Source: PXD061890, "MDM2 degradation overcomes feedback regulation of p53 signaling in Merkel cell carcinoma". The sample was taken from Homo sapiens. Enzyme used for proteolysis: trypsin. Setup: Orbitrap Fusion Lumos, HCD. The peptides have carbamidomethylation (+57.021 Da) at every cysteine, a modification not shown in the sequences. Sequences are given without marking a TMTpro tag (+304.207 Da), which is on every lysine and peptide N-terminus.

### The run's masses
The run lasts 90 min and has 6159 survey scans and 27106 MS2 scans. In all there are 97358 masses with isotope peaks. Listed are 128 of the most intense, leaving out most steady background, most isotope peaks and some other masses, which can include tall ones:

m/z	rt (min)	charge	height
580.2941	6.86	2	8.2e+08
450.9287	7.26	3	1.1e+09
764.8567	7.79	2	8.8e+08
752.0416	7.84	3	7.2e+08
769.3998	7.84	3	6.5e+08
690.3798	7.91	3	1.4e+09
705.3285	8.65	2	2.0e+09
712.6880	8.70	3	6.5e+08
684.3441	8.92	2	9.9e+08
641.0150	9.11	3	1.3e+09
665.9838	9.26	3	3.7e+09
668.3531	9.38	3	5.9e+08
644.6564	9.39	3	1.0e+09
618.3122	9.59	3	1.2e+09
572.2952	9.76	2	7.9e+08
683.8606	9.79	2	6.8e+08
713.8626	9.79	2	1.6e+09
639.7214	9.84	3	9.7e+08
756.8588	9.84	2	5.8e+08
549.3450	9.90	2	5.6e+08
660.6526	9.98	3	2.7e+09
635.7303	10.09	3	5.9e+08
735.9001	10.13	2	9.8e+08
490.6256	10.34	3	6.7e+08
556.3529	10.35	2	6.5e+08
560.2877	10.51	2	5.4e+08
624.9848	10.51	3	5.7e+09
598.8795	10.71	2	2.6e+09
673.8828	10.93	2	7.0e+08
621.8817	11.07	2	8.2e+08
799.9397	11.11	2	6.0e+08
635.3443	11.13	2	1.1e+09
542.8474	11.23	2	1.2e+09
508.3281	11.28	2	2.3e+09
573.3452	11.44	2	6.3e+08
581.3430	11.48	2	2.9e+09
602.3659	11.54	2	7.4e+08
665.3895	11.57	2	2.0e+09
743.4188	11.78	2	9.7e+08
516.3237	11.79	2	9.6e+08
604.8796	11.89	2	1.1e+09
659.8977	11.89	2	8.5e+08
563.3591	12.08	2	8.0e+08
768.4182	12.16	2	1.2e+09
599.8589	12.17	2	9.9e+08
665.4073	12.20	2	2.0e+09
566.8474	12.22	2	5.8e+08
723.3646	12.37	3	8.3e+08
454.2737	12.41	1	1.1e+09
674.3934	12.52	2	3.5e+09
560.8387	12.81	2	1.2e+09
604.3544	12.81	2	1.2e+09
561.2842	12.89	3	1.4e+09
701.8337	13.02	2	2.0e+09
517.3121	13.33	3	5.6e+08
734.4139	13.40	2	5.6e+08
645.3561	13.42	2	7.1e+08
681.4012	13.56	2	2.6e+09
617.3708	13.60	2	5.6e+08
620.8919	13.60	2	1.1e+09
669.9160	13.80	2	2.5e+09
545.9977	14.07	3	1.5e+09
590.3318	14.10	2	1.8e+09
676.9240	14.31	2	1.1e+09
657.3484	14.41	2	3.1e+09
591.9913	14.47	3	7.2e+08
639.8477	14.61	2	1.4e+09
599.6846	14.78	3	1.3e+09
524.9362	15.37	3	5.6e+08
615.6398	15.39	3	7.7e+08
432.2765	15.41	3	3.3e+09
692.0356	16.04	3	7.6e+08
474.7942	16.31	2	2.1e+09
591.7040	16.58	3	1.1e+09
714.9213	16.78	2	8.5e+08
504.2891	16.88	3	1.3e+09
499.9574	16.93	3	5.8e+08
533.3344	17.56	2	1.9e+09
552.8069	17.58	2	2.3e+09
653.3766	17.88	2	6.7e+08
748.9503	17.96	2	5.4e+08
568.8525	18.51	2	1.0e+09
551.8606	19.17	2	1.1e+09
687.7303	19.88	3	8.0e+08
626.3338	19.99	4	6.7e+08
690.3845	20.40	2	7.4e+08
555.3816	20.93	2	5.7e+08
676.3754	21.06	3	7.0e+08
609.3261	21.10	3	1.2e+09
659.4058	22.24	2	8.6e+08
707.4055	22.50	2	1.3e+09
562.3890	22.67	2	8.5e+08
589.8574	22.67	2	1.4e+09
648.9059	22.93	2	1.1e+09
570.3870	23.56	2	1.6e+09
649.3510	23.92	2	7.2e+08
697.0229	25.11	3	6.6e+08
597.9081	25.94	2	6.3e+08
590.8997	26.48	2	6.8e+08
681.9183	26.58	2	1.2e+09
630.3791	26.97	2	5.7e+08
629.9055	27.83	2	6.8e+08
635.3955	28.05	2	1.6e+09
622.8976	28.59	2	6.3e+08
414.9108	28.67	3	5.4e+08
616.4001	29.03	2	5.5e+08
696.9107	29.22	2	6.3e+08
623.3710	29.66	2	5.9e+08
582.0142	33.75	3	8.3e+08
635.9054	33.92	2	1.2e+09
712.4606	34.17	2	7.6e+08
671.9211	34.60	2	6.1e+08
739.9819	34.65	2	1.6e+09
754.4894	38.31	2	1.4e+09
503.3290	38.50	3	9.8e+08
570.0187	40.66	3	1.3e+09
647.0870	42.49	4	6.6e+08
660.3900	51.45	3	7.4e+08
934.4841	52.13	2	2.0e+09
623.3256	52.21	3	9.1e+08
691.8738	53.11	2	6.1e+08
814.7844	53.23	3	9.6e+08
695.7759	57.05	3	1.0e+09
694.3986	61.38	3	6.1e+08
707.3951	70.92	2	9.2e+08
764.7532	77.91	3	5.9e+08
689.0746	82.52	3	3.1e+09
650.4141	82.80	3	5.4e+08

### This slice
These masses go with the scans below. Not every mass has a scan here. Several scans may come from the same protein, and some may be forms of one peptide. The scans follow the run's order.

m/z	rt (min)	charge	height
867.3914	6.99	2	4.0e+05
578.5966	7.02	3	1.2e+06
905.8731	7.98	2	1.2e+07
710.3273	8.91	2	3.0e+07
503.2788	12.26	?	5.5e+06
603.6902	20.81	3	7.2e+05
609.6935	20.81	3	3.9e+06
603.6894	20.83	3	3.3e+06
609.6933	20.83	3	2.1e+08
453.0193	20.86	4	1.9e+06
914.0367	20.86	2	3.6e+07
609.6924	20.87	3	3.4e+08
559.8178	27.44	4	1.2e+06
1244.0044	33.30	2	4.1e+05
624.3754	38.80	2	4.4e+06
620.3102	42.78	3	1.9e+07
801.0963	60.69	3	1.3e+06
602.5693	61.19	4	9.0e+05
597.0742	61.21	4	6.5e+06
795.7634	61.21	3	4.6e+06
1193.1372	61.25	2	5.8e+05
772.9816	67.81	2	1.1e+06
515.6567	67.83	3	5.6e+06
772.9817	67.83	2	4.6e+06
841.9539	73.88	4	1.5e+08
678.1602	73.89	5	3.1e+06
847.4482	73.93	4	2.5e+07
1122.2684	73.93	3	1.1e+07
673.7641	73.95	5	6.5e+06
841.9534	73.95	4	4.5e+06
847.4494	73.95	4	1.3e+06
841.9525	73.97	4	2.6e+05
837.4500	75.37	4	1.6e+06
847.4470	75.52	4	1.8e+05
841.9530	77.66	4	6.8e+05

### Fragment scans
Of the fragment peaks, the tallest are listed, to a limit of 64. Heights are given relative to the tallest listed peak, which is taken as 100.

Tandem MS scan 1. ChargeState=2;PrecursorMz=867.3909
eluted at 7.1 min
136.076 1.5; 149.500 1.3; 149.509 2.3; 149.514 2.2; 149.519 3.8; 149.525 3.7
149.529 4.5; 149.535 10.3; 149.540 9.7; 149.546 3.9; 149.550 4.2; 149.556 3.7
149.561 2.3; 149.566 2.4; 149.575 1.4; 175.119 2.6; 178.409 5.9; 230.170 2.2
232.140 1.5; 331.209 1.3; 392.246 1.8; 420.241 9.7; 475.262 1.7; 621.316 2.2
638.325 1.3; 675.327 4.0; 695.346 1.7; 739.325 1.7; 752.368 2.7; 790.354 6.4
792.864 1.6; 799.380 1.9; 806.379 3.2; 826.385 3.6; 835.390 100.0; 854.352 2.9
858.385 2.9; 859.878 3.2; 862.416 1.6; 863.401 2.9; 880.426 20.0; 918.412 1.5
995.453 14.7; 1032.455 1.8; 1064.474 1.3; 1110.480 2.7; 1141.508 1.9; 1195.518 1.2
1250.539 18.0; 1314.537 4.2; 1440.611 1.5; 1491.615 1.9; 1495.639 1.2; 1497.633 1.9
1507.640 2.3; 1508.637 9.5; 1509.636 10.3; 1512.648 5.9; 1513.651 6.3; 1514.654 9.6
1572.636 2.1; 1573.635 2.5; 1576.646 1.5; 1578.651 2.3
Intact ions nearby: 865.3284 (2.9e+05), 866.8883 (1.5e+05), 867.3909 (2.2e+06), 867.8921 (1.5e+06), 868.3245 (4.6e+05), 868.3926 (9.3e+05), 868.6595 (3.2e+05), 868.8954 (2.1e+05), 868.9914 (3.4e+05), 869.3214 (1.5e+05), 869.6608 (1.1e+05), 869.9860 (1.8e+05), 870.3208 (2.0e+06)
Peptide: DGM[Oxidation]DN[Deamidated]QGGYGSVGR 99%
Protein: Heterogeneous nuclear ribonucleoprotein H3 (HNRNPH3, P31942)
Peak identities:
136.076	immonium Y
175.119	y1
232.140	y2
331.209	y3
392.246	a1
420.241	b1
475.262	y5
638.325	y6
675.327	b4-CH4SO
695.346	y7
739.325	b4
752.368	y8
790.354	b5-CH4SO
835.390	prec-CH4SO++
854.352	b5
858.385	prec-H2O++
862.416	y9-H2O
863.401	y9-NH3
880.426	y9
918.412	b6-CH4SO
995.453	y10
1032.455	b8-CH4SO
1110.480	y11
1195.518	b9-CH4SO
1250.539	y13-CH4SO
1314.537	y13

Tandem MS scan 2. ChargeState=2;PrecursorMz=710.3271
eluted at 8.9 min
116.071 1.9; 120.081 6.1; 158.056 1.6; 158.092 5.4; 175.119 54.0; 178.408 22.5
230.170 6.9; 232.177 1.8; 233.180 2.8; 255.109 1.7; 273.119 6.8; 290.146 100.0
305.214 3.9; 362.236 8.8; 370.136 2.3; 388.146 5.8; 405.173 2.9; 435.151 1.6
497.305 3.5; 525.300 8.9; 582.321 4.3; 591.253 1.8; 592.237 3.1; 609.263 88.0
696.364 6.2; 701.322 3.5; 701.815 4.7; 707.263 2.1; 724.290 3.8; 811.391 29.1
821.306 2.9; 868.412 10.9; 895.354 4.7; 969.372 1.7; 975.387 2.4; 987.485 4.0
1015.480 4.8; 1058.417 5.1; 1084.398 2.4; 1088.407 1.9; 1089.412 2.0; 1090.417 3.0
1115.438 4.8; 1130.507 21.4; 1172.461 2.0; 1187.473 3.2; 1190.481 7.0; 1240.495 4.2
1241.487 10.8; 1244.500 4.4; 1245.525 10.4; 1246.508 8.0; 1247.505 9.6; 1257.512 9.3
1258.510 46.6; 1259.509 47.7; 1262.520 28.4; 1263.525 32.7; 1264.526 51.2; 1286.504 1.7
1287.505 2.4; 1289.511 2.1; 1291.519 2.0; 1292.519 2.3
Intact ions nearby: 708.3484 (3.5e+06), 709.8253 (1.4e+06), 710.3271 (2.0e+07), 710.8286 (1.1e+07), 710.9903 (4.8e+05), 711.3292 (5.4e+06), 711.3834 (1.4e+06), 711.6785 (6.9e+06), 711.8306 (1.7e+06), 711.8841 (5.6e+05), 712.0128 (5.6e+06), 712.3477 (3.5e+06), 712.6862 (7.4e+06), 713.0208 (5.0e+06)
Peptide: GYGNDGFDDR 99%
Protein: Heterogeneous nuclear ribonucleoprotein H3 (HNRNPH3, P31942)
Peak identities:
120.081	immonium F
158.092	y1-NH3
175.119	y1
273.119	y2-NH3
290.146	y2
305.214	intact tag
362.236	b1
388.146	y3-NH3
405.173	y3
435.151	internal DGFD
497.305	a2
525.300	b2
582.321	b3
591.253	y5-H2O
592.237	y5-NH3
609.263	y5
696.364	b4
701.322	prec-H2O++
701.815	prec-NH3++
707.263	y6-NH3
724.290	y6
811.391	b5
821.306	y7-NH3
868.412	b6
895.354	y8
987.485	a7
1015.480	b7
1058.417	y9
1130.507	b8
1245.525	b9

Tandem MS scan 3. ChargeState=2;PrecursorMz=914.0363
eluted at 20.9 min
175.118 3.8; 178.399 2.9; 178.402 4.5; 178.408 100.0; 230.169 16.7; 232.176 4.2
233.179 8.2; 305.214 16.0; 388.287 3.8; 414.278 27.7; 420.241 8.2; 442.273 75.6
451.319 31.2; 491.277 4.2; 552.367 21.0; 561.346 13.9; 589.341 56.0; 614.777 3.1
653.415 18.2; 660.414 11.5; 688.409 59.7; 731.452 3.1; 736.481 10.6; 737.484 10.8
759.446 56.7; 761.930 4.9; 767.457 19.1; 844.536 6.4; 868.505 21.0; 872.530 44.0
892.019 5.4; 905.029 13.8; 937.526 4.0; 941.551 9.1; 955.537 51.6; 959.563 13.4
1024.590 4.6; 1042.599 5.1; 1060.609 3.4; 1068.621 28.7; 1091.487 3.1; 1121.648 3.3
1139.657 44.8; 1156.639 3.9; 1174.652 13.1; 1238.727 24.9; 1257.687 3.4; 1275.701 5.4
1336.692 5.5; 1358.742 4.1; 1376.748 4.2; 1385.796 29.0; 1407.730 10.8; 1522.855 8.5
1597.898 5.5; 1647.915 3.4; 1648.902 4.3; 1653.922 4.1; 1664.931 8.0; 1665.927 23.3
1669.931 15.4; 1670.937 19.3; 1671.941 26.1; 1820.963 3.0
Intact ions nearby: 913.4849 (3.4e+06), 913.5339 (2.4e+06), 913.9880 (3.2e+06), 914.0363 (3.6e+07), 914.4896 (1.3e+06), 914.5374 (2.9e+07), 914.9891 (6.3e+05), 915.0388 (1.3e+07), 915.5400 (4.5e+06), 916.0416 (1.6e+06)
Peptide: HFVALSTNTTK 99%
Protein: Glucose-6-phosphate isomerase (GPI, P06744)
Peak identities:
305.214	intact tag
414.278	a1
442.273	b1
451.319	y1
552.367	y2
561.346	a2
589.341	b2
653.415	y3
660.414	a3
688.409	b3
731.452	a4
759.446	b4
767.457	y4
844.536	a5
868.505	y5
872.530	b5
905.029	prec-H2O++
937.526	y6-H2O
941.551	b6-H2O
955.537	y6
959.563	b6
1042.599	b7-H2O
1060.609	b7
1068.621	y7
1121.648	y8-H2O
1139.657	y8
1156.639	b8-H2O
1174.652	b8
1238.727	y9
1257.687	b9-H2O
1275.701	b9
1358.742	b10-H2O
1376.748	b10
1385.796	y10

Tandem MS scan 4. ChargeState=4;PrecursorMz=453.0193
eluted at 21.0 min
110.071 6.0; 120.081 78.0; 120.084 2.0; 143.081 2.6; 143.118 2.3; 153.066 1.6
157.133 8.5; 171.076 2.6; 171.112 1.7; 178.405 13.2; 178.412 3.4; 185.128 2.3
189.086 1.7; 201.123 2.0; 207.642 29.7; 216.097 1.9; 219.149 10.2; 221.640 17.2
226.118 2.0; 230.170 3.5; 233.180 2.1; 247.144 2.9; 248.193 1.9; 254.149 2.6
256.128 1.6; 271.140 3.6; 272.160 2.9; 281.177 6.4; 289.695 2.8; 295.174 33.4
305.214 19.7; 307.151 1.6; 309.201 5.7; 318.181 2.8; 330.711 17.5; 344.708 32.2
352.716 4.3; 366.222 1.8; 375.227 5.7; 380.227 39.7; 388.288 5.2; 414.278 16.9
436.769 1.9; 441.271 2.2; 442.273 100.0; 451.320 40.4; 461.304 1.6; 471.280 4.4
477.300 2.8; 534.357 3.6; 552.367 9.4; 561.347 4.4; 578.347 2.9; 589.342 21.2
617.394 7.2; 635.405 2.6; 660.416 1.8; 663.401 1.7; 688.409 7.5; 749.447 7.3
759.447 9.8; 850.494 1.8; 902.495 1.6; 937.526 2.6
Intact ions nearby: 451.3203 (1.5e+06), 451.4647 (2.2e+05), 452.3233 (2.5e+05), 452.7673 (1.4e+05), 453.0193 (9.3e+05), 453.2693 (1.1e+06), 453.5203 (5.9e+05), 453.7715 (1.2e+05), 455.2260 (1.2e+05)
Against scan 3, this peptide measures about 18.01 Da lighter. Recurring here: that scan's b1, b2, b3, b4, y1 and y2. Shifted by that mass: scan 3's y3 to 635.405, y4 to 749.447, y5 to 850.494, y6 to 937.526.
Peptide: HFVALSTNT[Dehydrated]TK 85%
Protein: Glucose-6-phosphate isomerase (GPI, P06744)
Peak identities:
110.071	immonium H
120.081	immonium F
143.118	internal VA-CO
157.133	internal AL-CO
171.076	internal ST-H2O
171.112	internal VA
185.128	internal AL
189.086	internal ST
201.123	internal LS
216.097	internal TN
219.149	internal FV-CO
221.640	b1++
247.144	internal FV
254.149	internal ALS-H2O
272.160	internal ALS
295.174	b2++
305.214	intact tag
309.201	y3-H2O++
318.181	internal FVA
344.708	b3++
366.222	y4-H2O++
375.227	y4++
380.227	b4++
414.278	a1
436.769	b5++
442.273	b1
451.320	y1
471.280	b6-H2O++
534.357	y2-H2O
552.367	y2
561.347	a2
589.342	b2
617.394	y3-H2O
635.405	y3
660.416	a3
688.409	b3
749.447	y4
759.447	b4
850.494	y5
937.526	y6

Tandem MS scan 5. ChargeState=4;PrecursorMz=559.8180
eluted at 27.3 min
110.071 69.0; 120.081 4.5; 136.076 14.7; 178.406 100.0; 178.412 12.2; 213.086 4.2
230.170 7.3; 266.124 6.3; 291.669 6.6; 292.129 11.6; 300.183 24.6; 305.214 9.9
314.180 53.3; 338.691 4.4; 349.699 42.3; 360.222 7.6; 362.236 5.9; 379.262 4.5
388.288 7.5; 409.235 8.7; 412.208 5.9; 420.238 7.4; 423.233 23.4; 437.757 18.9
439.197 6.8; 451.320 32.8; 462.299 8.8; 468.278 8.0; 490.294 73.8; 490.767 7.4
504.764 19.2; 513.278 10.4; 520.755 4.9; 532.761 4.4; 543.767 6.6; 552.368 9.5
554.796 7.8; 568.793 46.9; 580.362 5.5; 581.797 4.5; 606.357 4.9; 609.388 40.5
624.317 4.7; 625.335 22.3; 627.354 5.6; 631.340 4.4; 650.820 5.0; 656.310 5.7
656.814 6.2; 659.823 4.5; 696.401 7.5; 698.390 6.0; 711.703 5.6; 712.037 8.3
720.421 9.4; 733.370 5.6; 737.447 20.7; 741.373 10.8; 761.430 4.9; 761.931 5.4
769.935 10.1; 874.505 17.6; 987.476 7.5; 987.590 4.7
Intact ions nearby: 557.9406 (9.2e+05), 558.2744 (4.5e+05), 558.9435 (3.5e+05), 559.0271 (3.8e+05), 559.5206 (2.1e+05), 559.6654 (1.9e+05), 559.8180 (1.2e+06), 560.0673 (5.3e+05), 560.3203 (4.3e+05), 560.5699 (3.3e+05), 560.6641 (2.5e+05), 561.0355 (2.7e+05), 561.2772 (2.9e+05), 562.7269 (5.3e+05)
Peptide: GQHAFYQLIHQGTK 99%
Protein: Glucose-6-phosphate isomerase (GPI, P06744)
Peak identities:
110.071	immonium H
120.081	immonium F
136.076	immonium Y
266.124	internal QH
292.129	internal YQ
305.214	intact tag
314.180	b3++
349.699	b4++
360.222	y4-H2O++
362.236	b1
423.233	b5++
437.757	y5++
439.197	internal FYQ
451.320	y1
462.299	a2
490.294	b2
504.764	b6++
552.368	y2
568.793	b7++
606.357	y8-NH3++
609.388	y3
625.335	b8++
627.354	b3
696.401	y9++
698.390	b4
720.421	y4-NH3
737.447	y4
769.935	y10++
874.505	y5
987.590	y6

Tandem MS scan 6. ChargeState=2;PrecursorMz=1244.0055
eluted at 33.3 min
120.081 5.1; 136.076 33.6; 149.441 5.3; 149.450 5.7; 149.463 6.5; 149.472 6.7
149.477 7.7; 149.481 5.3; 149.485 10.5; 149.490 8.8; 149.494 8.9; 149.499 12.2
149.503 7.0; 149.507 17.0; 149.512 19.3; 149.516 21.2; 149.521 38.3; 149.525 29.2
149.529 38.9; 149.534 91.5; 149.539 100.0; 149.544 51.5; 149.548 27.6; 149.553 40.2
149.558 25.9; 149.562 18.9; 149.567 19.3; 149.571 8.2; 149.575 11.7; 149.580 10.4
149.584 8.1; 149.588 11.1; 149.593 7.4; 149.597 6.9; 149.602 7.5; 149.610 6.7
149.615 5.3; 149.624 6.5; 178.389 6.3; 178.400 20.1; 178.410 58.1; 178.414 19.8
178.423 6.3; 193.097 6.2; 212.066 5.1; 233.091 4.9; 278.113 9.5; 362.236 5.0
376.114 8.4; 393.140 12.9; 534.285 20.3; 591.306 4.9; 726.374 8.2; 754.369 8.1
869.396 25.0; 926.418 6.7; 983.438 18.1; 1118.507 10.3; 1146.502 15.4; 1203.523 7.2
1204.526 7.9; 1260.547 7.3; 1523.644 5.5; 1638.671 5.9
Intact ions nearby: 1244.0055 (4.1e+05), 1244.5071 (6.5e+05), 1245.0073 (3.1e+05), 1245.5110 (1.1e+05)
Peptide: GGDGYDGGYGGFDDYGGYNNY 99%
Protein: Heterogeneous nuclear ribonucleoprotein H3 (HNRNPH3, P31942)
Peak identities:
120.081	immonium F
136.076	immonium Y
278.113	y2-H2O
362.236	b1
393.140	y3-NH3
534.285	b3
591.306	b4
726.374	a5
754.369	b5
869.396	b6
926.418	b7
983.438	b8
1118.507	a9
1146.502	b9
1203.523	b10
1204.526	b10 iso1
1260.547	b11

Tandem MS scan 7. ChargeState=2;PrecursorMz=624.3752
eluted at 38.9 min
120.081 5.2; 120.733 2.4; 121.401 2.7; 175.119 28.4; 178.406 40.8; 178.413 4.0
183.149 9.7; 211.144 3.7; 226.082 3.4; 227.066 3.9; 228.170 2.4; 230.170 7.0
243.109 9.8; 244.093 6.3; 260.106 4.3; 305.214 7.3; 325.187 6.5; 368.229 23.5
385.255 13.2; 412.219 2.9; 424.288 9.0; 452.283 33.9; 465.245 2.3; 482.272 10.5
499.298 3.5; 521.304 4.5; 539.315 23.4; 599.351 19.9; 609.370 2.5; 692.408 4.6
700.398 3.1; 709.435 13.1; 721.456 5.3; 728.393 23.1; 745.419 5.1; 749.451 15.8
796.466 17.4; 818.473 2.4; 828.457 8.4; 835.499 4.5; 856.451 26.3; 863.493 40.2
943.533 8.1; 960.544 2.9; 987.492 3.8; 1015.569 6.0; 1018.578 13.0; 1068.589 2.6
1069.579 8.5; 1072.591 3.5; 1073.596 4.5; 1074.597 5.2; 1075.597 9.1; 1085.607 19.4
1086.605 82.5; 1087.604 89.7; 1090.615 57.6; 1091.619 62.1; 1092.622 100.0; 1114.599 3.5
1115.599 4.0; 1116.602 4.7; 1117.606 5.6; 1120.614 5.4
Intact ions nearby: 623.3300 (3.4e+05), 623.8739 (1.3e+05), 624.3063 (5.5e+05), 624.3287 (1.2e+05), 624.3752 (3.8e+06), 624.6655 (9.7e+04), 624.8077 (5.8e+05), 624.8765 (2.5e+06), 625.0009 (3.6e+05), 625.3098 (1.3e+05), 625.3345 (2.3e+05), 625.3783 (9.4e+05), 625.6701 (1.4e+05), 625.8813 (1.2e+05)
Peptide: FSPLNPIR 99%
Protein: Heterogeneous nuclear ribonucleoprotein H3 (HNRNPH3, P31942)
Peak identities:
120.081	immonium F
175.119	y1
305.214	intact tag
325.187	internal PLN
368.229	y3-NH3
385.255	y3
412.219	internal SPLN
424.288	a1
452.283	b1
482.272	y4-NH3
499.298	y4
521.304	b2-H2O
539.315	b2
692.408	y6-NH3
709.435	y6
721.456	a4
749.451	b4
796.466	y7
835.499	a5
863.493	b5
960.544	b6

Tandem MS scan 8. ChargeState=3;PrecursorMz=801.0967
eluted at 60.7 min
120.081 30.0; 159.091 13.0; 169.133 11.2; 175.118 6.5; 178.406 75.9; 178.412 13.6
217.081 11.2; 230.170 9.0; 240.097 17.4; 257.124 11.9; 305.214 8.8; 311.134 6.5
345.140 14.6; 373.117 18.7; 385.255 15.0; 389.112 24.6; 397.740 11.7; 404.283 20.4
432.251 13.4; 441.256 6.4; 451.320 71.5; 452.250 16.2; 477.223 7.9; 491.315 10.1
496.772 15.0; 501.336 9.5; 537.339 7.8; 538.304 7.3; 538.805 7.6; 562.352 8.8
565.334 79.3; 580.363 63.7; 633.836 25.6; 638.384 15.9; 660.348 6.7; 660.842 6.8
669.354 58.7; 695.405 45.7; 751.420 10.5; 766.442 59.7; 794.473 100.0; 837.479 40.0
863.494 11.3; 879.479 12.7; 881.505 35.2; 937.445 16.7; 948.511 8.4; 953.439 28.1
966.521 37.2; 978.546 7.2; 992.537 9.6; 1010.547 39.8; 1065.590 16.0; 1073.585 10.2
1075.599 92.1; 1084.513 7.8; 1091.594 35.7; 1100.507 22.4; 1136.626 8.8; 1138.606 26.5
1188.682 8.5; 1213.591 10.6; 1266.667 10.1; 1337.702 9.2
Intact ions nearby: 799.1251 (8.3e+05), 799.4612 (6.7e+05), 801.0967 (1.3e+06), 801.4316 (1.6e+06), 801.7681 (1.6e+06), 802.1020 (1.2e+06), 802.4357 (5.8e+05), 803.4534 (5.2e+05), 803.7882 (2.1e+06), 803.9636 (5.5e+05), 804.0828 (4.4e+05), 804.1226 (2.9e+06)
Peptide: M[Oxidation]IP[Oxidation]CDFLIPVQTQHPIR 75%
Protein: Glucose-6-phosphate isomerase (GPI, P06744), if the peptide is right
Peak identities:
120.081	immonium F
175.118	y1
305.214	intact tag
385.255	y3
389.112	internal P[Oxidation]CD
452.250	b1
501.336	b2-CH4SO
537.339	a2
538.304	y9++
538.805	y9++ iso1
565.334	b2
751.420	y6
879.479	y7
953.439	b5
978.546	y8
1075.599	y9
1100.507	b6
1188.682	y10
1213.591	b7

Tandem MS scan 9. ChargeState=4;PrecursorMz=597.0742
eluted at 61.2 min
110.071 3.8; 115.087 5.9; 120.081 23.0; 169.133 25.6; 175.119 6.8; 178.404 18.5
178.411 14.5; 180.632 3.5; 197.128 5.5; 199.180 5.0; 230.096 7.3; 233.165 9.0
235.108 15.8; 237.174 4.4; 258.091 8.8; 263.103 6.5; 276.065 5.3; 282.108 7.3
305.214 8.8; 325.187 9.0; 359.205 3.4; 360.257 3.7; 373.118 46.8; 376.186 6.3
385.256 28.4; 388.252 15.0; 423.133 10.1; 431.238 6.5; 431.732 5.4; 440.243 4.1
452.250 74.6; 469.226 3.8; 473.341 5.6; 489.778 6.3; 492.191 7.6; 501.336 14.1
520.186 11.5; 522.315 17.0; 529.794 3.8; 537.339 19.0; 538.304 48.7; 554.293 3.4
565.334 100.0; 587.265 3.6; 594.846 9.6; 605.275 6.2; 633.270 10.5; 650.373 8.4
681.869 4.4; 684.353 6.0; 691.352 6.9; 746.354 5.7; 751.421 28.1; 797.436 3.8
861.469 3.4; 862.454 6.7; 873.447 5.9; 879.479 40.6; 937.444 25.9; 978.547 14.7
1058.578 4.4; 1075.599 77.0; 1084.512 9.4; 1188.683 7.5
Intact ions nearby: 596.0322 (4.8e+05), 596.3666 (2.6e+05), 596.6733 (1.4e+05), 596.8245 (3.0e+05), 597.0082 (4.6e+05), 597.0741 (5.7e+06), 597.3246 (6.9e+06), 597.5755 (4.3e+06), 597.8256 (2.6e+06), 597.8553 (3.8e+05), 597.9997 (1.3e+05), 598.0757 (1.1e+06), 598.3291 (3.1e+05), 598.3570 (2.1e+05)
Peptide: M[Oxidation]IPCDFLIPVQTQHPIR 99%
Protein: Glucose-6-phosphate isomerase (GPI, P06744)
Peak identities:
110.071	immonium H
120.081	immonium F
169.133	internal PV-CO
175.119	y1
197.128	internal PV
230.096	internal PC-CO
235.108	internal DF-CO
258.091	internal PC
263.103	internal DF
276.065	internal CD
305.214	intact tag
325.187	internal PVQ
359.205	y9+++
373.118	internal PCD
376.186	internal DFL
385.256	y3
423.133	internal CDF
431.238	y7-H2O++
431.732	y7-NH3++
440.243	y7++
452.250	b1
489.778	y8++
501.336	b2-CH4SO
520.186	internal PCDF
522.315	y4
529.794	y9-NH3++
537.339	a2
538.304	y9++
554.293	internal PVQTQ
565.334	b2
594.846	y10++
633.270	internal PCDFL
650.373	y5
691.352	internal PVQTQH
746.354	internal PCDFLI
751.421	y6
861.469	y7-H2O
862.454	y14++
873.447	b5-CH4SO
879.479	y7
937.444	b5
978.547	y8
1058.578	y9-NH3
1075.599	y9
1084.512	b6
1188.683	y10

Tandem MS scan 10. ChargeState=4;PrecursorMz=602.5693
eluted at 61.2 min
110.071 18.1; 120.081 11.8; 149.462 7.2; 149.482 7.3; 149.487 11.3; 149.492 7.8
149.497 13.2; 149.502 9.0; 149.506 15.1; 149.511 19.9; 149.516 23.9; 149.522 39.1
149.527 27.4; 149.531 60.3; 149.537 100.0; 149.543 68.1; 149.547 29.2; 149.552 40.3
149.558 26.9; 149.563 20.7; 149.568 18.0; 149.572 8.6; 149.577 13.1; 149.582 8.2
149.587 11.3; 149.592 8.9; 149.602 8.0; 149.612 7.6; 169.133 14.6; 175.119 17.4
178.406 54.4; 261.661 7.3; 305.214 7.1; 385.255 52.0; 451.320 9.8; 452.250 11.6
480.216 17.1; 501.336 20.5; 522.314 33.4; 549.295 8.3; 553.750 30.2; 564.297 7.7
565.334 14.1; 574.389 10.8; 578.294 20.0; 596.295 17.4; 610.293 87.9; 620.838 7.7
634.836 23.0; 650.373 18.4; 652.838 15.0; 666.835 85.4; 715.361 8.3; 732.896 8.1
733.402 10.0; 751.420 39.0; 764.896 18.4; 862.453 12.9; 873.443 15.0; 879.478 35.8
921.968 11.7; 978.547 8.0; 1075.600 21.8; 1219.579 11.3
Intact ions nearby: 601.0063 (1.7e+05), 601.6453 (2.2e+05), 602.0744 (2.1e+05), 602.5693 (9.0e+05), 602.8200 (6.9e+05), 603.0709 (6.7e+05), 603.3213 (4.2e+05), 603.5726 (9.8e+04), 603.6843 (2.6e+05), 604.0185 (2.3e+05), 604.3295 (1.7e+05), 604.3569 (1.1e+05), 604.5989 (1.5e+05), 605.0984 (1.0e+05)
Compared with scan 9, this peptide measures about 21.98 Da heavier. Recurring here: scan 9's y1, y3, y4, y5, y6, y7, y8 and y9. Shifted by that mass, divided by the ion's charge: scan 9's y14++ to 873.443.
Peptide: M[Oxidation]IPCDFLIPVQTQHPIR + a sodium ion in place of a proton (+21.982 Da) (site open) 90%
Protein: Glucose-6-phosphate isomerase (GPI, P06744)
Peak identities:
110.071	immonium H
120.081	immonium F
175.119	y1
261.661	y4++
305.214	intact tag
385.255	y3
452.250	b1
501.336	b2-CH4SO
522.314	y4
565.334	b2
650.373	y5
751.420	y6
862.453	y7-NH3
873.443	y14++
879.478	y7
921.968	y15++
978.547	y8
1075.600	y9
1219.579	b7

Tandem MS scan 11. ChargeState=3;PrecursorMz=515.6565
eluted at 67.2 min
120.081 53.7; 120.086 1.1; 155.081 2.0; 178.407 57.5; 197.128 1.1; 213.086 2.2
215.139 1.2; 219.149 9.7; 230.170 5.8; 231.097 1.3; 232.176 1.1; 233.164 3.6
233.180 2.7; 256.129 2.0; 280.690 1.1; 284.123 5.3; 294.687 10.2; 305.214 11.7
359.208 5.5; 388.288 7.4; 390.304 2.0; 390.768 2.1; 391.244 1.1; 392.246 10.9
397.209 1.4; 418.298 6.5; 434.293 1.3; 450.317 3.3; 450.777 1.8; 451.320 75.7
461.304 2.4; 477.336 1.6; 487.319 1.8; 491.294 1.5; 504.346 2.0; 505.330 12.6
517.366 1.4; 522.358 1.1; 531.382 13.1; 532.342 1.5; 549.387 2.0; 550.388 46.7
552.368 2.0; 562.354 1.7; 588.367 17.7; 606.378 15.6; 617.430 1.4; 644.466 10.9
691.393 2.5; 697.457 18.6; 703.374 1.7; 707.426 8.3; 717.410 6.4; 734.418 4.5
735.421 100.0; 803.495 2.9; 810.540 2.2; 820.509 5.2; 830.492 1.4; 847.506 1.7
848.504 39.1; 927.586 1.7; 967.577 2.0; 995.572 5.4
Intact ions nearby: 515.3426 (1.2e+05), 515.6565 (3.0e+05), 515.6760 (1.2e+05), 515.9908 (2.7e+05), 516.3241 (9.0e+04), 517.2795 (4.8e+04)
Peptide: SLTELFVK 99%
Protein: CCA tRNA nucleotidyltransferase 1, mitochondrial (TRNT1, Q96Q11)
Peak identities:
120.081	immonium F
197.128	internal LT-H2O
213.086	internal TE-H2O
215.139	internal LT
231.097	internal TE
305.214	intact tag
392.246	b1
434.293	y1-NH3
451.320	y1
477.336	a2
487.319	b2-H2O
505.330	b2
550.388	y2
588.367	b3-H2O
606.378	b3
697.457	y3
707.426	a4
717.410	b4-H2O
735.421	b4
810.540	y4
820.509	a5
830.492	b5-H2O
848.504	b5
967.577	a6
995.572	b6

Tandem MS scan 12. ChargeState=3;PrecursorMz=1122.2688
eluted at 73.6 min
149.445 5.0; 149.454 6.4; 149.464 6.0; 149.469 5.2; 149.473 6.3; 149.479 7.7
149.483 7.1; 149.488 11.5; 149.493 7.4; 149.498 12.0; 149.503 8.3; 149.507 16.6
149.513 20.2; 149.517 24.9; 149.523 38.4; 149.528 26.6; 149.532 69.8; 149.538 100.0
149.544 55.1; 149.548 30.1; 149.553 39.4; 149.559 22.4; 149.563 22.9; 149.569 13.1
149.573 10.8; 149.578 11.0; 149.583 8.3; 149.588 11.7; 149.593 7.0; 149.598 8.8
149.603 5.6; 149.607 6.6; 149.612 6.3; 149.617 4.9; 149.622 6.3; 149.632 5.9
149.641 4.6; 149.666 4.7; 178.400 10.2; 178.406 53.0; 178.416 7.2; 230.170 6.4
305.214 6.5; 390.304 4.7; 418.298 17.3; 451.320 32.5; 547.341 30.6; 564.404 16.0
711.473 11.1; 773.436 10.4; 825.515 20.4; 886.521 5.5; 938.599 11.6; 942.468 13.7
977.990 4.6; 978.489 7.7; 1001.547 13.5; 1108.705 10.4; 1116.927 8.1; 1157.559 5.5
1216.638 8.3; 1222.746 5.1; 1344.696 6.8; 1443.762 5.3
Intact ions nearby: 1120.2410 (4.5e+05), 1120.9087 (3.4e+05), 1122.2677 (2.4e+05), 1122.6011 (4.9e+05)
Peptide: IEPELDGSAQVTSHDASTNGLINFIK 99%
Protein: Glucose-6-phosphate isomerase (GPI, P06744)
Peak identities:
305.214	intact tag
390.304	a1
418.298	b1
451.320	y1
547.341	b2
564.404	y2
711.473	y3
773.436	b4
825.515	y4
886.521	b5
938.599	y5
942.468	b15++
977.990	b16++
978.489	b16++ iso1
1001.547	b6
1108.705	y7
1157.559	b20++
1216.638	b9
1222.746	y8
1344.696	b10
1443.762	b11

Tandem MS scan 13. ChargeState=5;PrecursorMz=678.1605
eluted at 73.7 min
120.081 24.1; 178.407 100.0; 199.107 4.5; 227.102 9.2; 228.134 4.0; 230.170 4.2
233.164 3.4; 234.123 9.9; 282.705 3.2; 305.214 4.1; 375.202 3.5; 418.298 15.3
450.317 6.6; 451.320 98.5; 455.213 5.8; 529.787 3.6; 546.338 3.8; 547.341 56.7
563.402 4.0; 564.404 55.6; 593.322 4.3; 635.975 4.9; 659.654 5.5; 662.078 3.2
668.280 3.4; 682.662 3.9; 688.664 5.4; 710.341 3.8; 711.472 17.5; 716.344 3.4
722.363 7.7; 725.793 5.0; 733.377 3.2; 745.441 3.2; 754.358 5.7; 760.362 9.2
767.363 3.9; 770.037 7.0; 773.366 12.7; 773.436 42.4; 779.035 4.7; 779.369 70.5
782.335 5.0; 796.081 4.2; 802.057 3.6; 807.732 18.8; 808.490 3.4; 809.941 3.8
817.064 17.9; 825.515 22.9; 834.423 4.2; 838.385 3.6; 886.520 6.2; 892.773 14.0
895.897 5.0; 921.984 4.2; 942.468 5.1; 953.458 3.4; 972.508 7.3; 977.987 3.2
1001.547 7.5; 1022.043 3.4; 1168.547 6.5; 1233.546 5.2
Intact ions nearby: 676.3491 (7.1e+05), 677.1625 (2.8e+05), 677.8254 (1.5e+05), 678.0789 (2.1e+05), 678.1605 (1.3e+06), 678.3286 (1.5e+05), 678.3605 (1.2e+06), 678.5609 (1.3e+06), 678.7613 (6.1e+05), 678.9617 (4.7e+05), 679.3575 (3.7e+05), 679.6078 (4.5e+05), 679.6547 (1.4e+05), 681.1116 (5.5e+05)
Relative to scan 12, this peptide measures about 21.98 Da heavier. The peaks in common include scan 12's b2, b4, b5, b6, y1, y2, y3 and y4. Moved by the same mass, divided by the ion's charge: that scan's b15++ to 953.458, b20++ to 1168.547.
Peptide: IEPELDGSAQVTSHDASTNGLINFIK with a sodium ion in place of a proton (+21.982 Da); the site is not settled 90%
Protein: Glucose-6-phosphate isomerase (GPI, P06744)
Peak identities:
120.081	immonium F
199.107	internal EP-CO
227.102	internal EP
228.134	internal QV
282.705	y2++
305.214	intact tag
375.202	internal INF
418.298	b1
451.320	y1
455.213	internal PELD
546.338	y7-NH3++
547.341	b2
564.404	y2
711.472	y3
745.441	a4
773.436	b4
796.081	y20+++
808.490	y4-NH3
809.941	y12++
825.515	y4
834.423	y21+++
886.520	b5
921.984	y14++
953.458	b15++
972.508	y15++
1001.547	b6
1022.043	y16++
1168.547	b20++

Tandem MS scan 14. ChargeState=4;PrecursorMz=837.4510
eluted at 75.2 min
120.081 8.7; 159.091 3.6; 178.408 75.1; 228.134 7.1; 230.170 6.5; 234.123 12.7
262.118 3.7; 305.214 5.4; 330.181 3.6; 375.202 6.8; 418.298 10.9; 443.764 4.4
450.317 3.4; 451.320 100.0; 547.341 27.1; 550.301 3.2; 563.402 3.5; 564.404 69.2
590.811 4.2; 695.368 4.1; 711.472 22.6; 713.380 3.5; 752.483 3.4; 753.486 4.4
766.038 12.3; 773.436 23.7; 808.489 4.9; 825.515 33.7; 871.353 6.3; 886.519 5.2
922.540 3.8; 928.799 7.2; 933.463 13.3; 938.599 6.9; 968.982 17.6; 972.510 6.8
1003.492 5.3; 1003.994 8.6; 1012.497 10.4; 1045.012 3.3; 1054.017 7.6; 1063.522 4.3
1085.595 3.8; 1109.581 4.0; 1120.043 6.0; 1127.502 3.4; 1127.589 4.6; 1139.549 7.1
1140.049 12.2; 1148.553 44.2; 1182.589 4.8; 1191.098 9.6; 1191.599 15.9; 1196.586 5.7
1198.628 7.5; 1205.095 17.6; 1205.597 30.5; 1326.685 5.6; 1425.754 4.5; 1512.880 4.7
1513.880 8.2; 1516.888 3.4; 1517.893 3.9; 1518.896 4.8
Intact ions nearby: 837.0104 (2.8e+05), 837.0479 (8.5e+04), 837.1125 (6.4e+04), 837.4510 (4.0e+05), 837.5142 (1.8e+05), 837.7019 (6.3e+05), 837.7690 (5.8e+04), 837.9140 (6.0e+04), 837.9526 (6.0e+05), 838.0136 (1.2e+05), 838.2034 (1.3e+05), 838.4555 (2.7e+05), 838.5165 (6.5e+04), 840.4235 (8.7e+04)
Peptide: IEPELDGS[Dehydrated]AQVTSHDASTNGLINFIK 50%; IEPELD[Dehydrated]GSAQVTSHDASTNGLINFIK 40%
Protein: Glucose-6-phosphate isomerase (GPI, P06744)
Peak identities, assuming the first:
120.081	immonium F
228.134	internal QV
234.123	internal NF-CO
262.118	internal NF
305.214	intact tag
375.202	internal INF
418.298	b1
451.320	y1
547.341	b2
564.404	y2
711.472	y3
773.436	b4
808.489	y4-NH3
825.515	y4
886.519	b5
933.463	b15++
938.599	y5
968.982	b16++
1003.492	b17-H2O++
1003.994	b17-NH3++
1012.497	b17++
1054.017	b18-H2O++
1109.581	b8-H2O
1120.043	b19++
1127.589	b8
1139.549	b20-H2O++
1140.049	b20-NH3++
1148.553	b20++
1196.586	b21-NH3++
1198.628	b9
1205.095	b21++
1205.597	b21++ iso1
1326.685	b10
1425.754	b11

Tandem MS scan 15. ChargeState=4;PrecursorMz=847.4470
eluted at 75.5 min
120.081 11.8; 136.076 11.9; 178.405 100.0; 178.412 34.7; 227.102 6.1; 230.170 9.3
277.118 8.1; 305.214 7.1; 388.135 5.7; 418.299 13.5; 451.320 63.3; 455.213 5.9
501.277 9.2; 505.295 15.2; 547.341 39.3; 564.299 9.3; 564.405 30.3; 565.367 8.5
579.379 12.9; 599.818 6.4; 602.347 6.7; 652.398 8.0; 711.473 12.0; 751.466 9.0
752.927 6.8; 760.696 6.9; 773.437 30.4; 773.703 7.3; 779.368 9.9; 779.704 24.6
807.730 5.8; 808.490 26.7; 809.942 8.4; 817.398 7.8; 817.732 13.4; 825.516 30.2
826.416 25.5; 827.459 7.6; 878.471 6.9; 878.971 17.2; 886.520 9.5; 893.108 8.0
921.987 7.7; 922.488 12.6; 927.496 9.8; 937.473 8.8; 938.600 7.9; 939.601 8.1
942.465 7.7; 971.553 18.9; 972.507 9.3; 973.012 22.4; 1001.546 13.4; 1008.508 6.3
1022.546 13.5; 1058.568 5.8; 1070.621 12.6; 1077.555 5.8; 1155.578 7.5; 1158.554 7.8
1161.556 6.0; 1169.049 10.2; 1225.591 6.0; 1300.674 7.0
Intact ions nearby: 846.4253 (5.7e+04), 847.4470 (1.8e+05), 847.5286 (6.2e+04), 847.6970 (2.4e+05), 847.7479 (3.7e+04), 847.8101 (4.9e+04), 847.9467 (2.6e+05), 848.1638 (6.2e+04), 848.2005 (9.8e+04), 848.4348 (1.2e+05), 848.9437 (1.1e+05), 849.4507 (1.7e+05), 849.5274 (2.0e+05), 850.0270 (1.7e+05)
The same neutral mass as scan 13, in a different charge state, but 2 min later. Recurring here: that scan's b6, y1, y2, y3, y4, y12++, y14++ and y15++.
Peptide: IEPELDGSAQVTSHDASTNGLINFIK with a sodium ion in place of a proton (+21.982 Da); the site is not settled 90%
Protein: Glucose-6-phosphate isomerase (GPI, P06744)
Peak identities:
120.081	immonium F
305.214	intact tag
418.299	b1
451.320	y1
455.213	internal PELD
547.341	b2
564.405	y2
711.473	y3
773.437	b4
808.490	y4-NH3
809.942	y12++
825.516	y4
878.471	y13++
886.520	b5
921.987	y14++
922.488	y14++ iso1
938.600	y5
939.601	y5 iso1
972.507	y15++
1001.546	b6
1058.568	b7
1077.555	y17-NH3++

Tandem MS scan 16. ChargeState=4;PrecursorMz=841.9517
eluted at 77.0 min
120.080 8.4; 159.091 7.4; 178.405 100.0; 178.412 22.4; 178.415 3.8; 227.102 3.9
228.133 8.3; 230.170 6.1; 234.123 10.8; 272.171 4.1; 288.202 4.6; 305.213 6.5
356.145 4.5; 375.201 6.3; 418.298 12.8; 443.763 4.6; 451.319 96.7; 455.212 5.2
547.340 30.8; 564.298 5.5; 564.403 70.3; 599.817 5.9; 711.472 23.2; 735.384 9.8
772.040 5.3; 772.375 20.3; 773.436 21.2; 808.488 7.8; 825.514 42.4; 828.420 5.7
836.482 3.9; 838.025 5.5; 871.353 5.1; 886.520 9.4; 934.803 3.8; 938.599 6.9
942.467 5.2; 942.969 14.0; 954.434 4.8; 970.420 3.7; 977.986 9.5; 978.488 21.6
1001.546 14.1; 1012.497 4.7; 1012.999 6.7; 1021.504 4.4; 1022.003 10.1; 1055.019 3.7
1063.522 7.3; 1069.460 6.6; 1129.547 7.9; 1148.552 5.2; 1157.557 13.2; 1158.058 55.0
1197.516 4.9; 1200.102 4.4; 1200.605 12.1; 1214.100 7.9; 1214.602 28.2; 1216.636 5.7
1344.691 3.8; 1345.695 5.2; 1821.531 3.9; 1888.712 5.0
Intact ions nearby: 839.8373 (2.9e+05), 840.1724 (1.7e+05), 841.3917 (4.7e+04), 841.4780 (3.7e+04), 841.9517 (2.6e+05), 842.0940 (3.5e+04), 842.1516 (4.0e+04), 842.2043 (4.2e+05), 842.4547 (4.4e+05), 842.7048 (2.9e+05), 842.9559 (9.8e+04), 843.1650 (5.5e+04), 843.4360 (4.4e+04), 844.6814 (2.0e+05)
Same neutral mass as scan 12, at another charge, but 3 min later. Shared peaks include scan 12's b15++, b16++, b20++, y1, y2, y3, y4 and y5.
Peptide: IEPELDGSAQVTSHDASTNGLINFIK 99%
Protein: Glucose-6-phosphate isomerase (GPI, P06744)
Peak identities:
120.080	immonium F
227.102	internal EP
228.133	internal QV
305.213	intact tag
356.145	internal EPE
375.201	internal INF
418.298	b1
451.319	y1
455.212	internal PELD
547.340	b2
564.403	y2
711.472	y3
773.436	b4
808.488	y4-NH3
825.514	y4
886.520	b5
938.599	y5
942.467	b15++
977.986	b16++
978.488	b16++ iso1
1001.546	b6
1012.497	b17-H2O++
1012.999	b17-H2O++ iso1
1021.504	b17++
1022.003	b17++ iso1
1063.522	b18-NH3++
1148.552	b20-H2O++
1157.557	b20++
1214.100	b21++
1216.636	b9
1344.691	b10
1345.695	b10 iso1

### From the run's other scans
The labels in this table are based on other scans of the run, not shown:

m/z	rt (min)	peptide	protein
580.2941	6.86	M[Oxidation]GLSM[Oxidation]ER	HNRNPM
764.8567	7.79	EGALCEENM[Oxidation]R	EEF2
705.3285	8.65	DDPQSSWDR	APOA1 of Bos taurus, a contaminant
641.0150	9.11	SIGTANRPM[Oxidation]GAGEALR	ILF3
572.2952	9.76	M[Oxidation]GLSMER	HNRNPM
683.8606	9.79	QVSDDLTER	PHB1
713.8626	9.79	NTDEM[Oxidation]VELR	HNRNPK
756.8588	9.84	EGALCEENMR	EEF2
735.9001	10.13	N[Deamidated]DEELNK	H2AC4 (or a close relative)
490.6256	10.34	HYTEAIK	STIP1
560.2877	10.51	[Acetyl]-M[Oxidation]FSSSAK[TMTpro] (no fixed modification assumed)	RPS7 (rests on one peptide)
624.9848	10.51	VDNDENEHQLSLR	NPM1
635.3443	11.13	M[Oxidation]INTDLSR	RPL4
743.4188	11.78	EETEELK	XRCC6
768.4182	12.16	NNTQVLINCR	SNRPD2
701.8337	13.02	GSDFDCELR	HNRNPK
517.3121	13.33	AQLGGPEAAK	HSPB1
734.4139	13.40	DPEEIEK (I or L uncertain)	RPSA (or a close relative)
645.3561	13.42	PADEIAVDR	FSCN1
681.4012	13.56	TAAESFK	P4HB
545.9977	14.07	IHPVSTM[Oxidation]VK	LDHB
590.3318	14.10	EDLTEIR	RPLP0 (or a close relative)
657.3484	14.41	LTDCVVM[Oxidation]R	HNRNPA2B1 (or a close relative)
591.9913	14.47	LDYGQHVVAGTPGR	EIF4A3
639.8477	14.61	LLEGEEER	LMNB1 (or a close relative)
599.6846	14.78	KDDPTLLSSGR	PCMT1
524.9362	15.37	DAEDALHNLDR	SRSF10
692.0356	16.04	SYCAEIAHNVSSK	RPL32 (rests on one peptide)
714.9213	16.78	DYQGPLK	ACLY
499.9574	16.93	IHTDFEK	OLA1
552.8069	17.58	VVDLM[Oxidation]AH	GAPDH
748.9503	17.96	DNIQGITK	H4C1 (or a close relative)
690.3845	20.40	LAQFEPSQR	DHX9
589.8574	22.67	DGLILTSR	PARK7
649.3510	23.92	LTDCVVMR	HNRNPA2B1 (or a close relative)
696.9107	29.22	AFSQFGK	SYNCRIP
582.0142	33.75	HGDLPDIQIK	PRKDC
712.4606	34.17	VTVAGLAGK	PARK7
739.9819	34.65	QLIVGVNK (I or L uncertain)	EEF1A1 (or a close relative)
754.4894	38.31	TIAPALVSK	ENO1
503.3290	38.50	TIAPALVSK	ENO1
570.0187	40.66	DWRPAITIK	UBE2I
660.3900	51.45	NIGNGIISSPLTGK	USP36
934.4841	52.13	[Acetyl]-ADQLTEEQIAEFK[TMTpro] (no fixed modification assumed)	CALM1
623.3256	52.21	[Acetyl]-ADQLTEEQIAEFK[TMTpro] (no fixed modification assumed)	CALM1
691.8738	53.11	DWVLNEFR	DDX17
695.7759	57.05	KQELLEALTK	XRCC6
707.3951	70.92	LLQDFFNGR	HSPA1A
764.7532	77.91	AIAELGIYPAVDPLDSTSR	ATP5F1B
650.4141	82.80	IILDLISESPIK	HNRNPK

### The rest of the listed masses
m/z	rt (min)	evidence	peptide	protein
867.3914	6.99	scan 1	DGM[Oxidation]DN[Deamidated]QGGYGSVGR	HNRNPH3
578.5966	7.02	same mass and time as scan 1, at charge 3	DGM[Oxidation]DN[Deamidated]QGGYGSVGR	HNRNPH3
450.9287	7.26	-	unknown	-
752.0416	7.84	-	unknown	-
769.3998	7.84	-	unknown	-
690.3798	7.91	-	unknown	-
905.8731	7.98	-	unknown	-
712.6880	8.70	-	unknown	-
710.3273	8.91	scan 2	GYGNDGFDDR	HNRNPH3
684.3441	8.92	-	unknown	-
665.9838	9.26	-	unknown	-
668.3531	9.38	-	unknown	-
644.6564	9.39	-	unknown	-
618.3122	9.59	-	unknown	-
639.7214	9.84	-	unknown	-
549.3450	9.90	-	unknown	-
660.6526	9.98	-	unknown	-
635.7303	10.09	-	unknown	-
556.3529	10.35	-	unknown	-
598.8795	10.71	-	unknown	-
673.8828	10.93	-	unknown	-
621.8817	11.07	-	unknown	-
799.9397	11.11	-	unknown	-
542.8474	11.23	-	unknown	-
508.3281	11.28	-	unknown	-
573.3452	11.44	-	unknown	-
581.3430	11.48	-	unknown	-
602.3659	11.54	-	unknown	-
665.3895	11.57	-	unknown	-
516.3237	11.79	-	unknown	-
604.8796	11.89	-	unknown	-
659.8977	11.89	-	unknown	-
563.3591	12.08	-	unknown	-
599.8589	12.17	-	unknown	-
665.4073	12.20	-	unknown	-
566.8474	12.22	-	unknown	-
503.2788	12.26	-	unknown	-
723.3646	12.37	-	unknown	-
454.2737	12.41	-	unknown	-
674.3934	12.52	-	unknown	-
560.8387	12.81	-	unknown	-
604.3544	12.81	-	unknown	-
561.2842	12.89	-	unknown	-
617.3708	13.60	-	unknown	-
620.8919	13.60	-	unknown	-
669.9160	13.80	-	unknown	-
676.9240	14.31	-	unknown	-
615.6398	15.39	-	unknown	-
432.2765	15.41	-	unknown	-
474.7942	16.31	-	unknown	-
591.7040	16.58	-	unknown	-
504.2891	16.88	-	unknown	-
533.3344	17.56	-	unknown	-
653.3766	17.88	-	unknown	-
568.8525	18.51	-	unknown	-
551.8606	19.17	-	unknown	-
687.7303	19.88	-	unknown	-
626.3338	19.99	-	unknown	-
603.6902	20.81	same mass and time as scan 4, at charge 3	HFVALSTNT[Dehydrated]TK	GPI
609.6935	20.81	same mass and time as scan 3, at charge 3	HFVALSTNTTK	GPI
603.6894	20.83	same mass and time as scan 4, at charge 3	HFVALSTNT[Dehydrated]TK	GPI
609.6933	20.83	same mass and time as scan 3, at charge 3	HFVALSTNTTK	GPI
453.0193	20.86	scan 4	HFVALSTNT[Dehydrated]TK	GPI
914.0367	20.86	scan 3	HFVALSTNTTK	GPI
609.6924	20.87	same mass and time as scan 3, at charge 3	HFVALSTNTTK	GPI
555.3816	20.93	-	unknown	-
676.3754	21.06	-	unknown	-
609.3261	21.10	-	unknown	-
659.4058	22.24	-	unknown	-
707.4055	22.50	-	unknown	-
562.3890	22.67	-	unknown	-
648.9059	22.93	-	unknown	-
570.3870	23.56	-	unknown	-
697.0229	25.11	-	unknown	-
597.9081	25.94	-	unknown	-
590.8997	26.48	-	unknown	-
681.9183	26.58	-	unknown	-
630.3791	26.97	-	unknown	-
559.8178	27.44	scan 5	GQHAFYQLIHQGTK	GPI
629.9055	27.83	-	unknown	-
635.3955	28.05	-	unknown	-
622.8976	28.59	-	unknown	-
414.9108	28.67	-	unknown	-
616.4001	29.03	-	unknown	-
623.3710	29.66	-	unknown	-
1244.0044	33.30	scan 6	GGDGYDGGYGGFDDYGGYNNY	HNRNPH3
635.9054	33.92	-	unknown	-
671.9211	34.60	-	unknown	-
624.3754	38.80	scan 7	FSPLNPIR	HNRNPH3
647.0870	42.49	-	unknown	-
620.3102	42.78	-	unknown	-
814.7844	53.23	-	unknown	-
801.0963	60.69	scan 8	M[Oxidation]IP[Oxidation]CDFLIPVQTQHPIR (uncertain)	GPI, if the peptide is right
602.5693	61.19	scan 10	M[Oxidation]IPCDFLIPVQTQHPIR with a sodium ion in place of a proton (+21.982 Da); the site is not settled	GPI
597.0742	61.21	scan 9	M[Oxidation]IPCDFLIPVQTQHPIR	GPI
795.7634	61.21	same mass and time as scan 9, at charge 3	M[Oxidation]IPCDFLIPVQTQHPIR	GPI
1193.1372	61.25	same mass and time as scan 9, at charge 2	M[Oxidation]IPCDFLIPVQTQHPIR	GPI
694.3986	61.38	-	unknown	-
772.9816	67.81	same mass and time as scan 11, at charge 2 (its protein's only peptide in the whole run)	SLTELFVK	TRNT1 (rests on one peptide)
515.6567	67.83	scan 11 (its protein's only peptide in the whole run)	SLTELFVK	TRNT1 (rests on one peptide)
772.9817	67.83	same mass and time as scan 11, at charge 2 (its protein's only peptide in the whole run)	SLTELFVK	TRNT1 (rests on one peptide)
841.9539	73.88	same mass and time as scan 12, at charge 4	IEPELDGSAQVTSHDASTNGLINFIK	GPI
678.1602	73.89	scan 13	IEPELDGSAQVTSHDASTNGLINFIK and a sodium ion in place of a proton (+21.982 Da), position not fixed by the fragments	GPI
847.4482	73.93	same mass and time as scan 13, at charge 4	IEPELDGSAQVTSHDASTNGLINFIK with a sodium ion in place of a proton (+21.982 Da) (unlocalised)	GPI
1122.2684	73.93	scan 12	IEPELDGSAQVTSHDASTNGLINFIK	GPI
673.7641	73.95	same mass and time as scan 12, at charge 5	IEPELDGSAQVTSHDASTNGLINFIK	GPI
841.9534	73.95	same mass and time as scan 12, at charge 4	IEPELDGSAQVTSHDASTNGLINFIK	GPI
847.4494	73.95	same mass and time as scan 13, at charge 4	IEPELDGSAQVTSHDASTNGLINFIK + a sodium ion in place of a proton (+21.982 Da) (site open)	GPI
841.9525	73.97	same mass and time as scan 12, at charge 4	IEPELDGSAQVTSHDASTNGLINFIK	GPI
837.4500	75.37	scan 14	IEPELDGS[Dehydrated]AQVTSHDASTNGLINFIK (site uncertain)	GPI
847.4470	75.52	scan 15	IEPELDGSAQVTSHDASTNGLINFIK plus a sodium ion in place of a proton (+21.982 Da), site not determined	GPI
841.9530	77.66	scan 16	IEPELDGSAQVTSHDASTNGLINFIK	GPI
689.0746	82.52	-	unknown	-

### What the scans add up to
- Scans 1, 2, 6 and 7: 4 peptides of Heterogeneous nuclear ribonucleoprotein H3 (HNRNPH3, P31942). These scans cover residues 139-169, 215-222 and 288-301 of its 346 residues.
- Scans 3, 4, 5, 9, 10, 12, 13, 14, 15 and 16: 4 peptides of Glucose-6-phosphate isomerase (GPI, P06744). These scans cover residues 242-252, 387-417 and 525-550 of its 558 residues. Scan 8 may belong here too.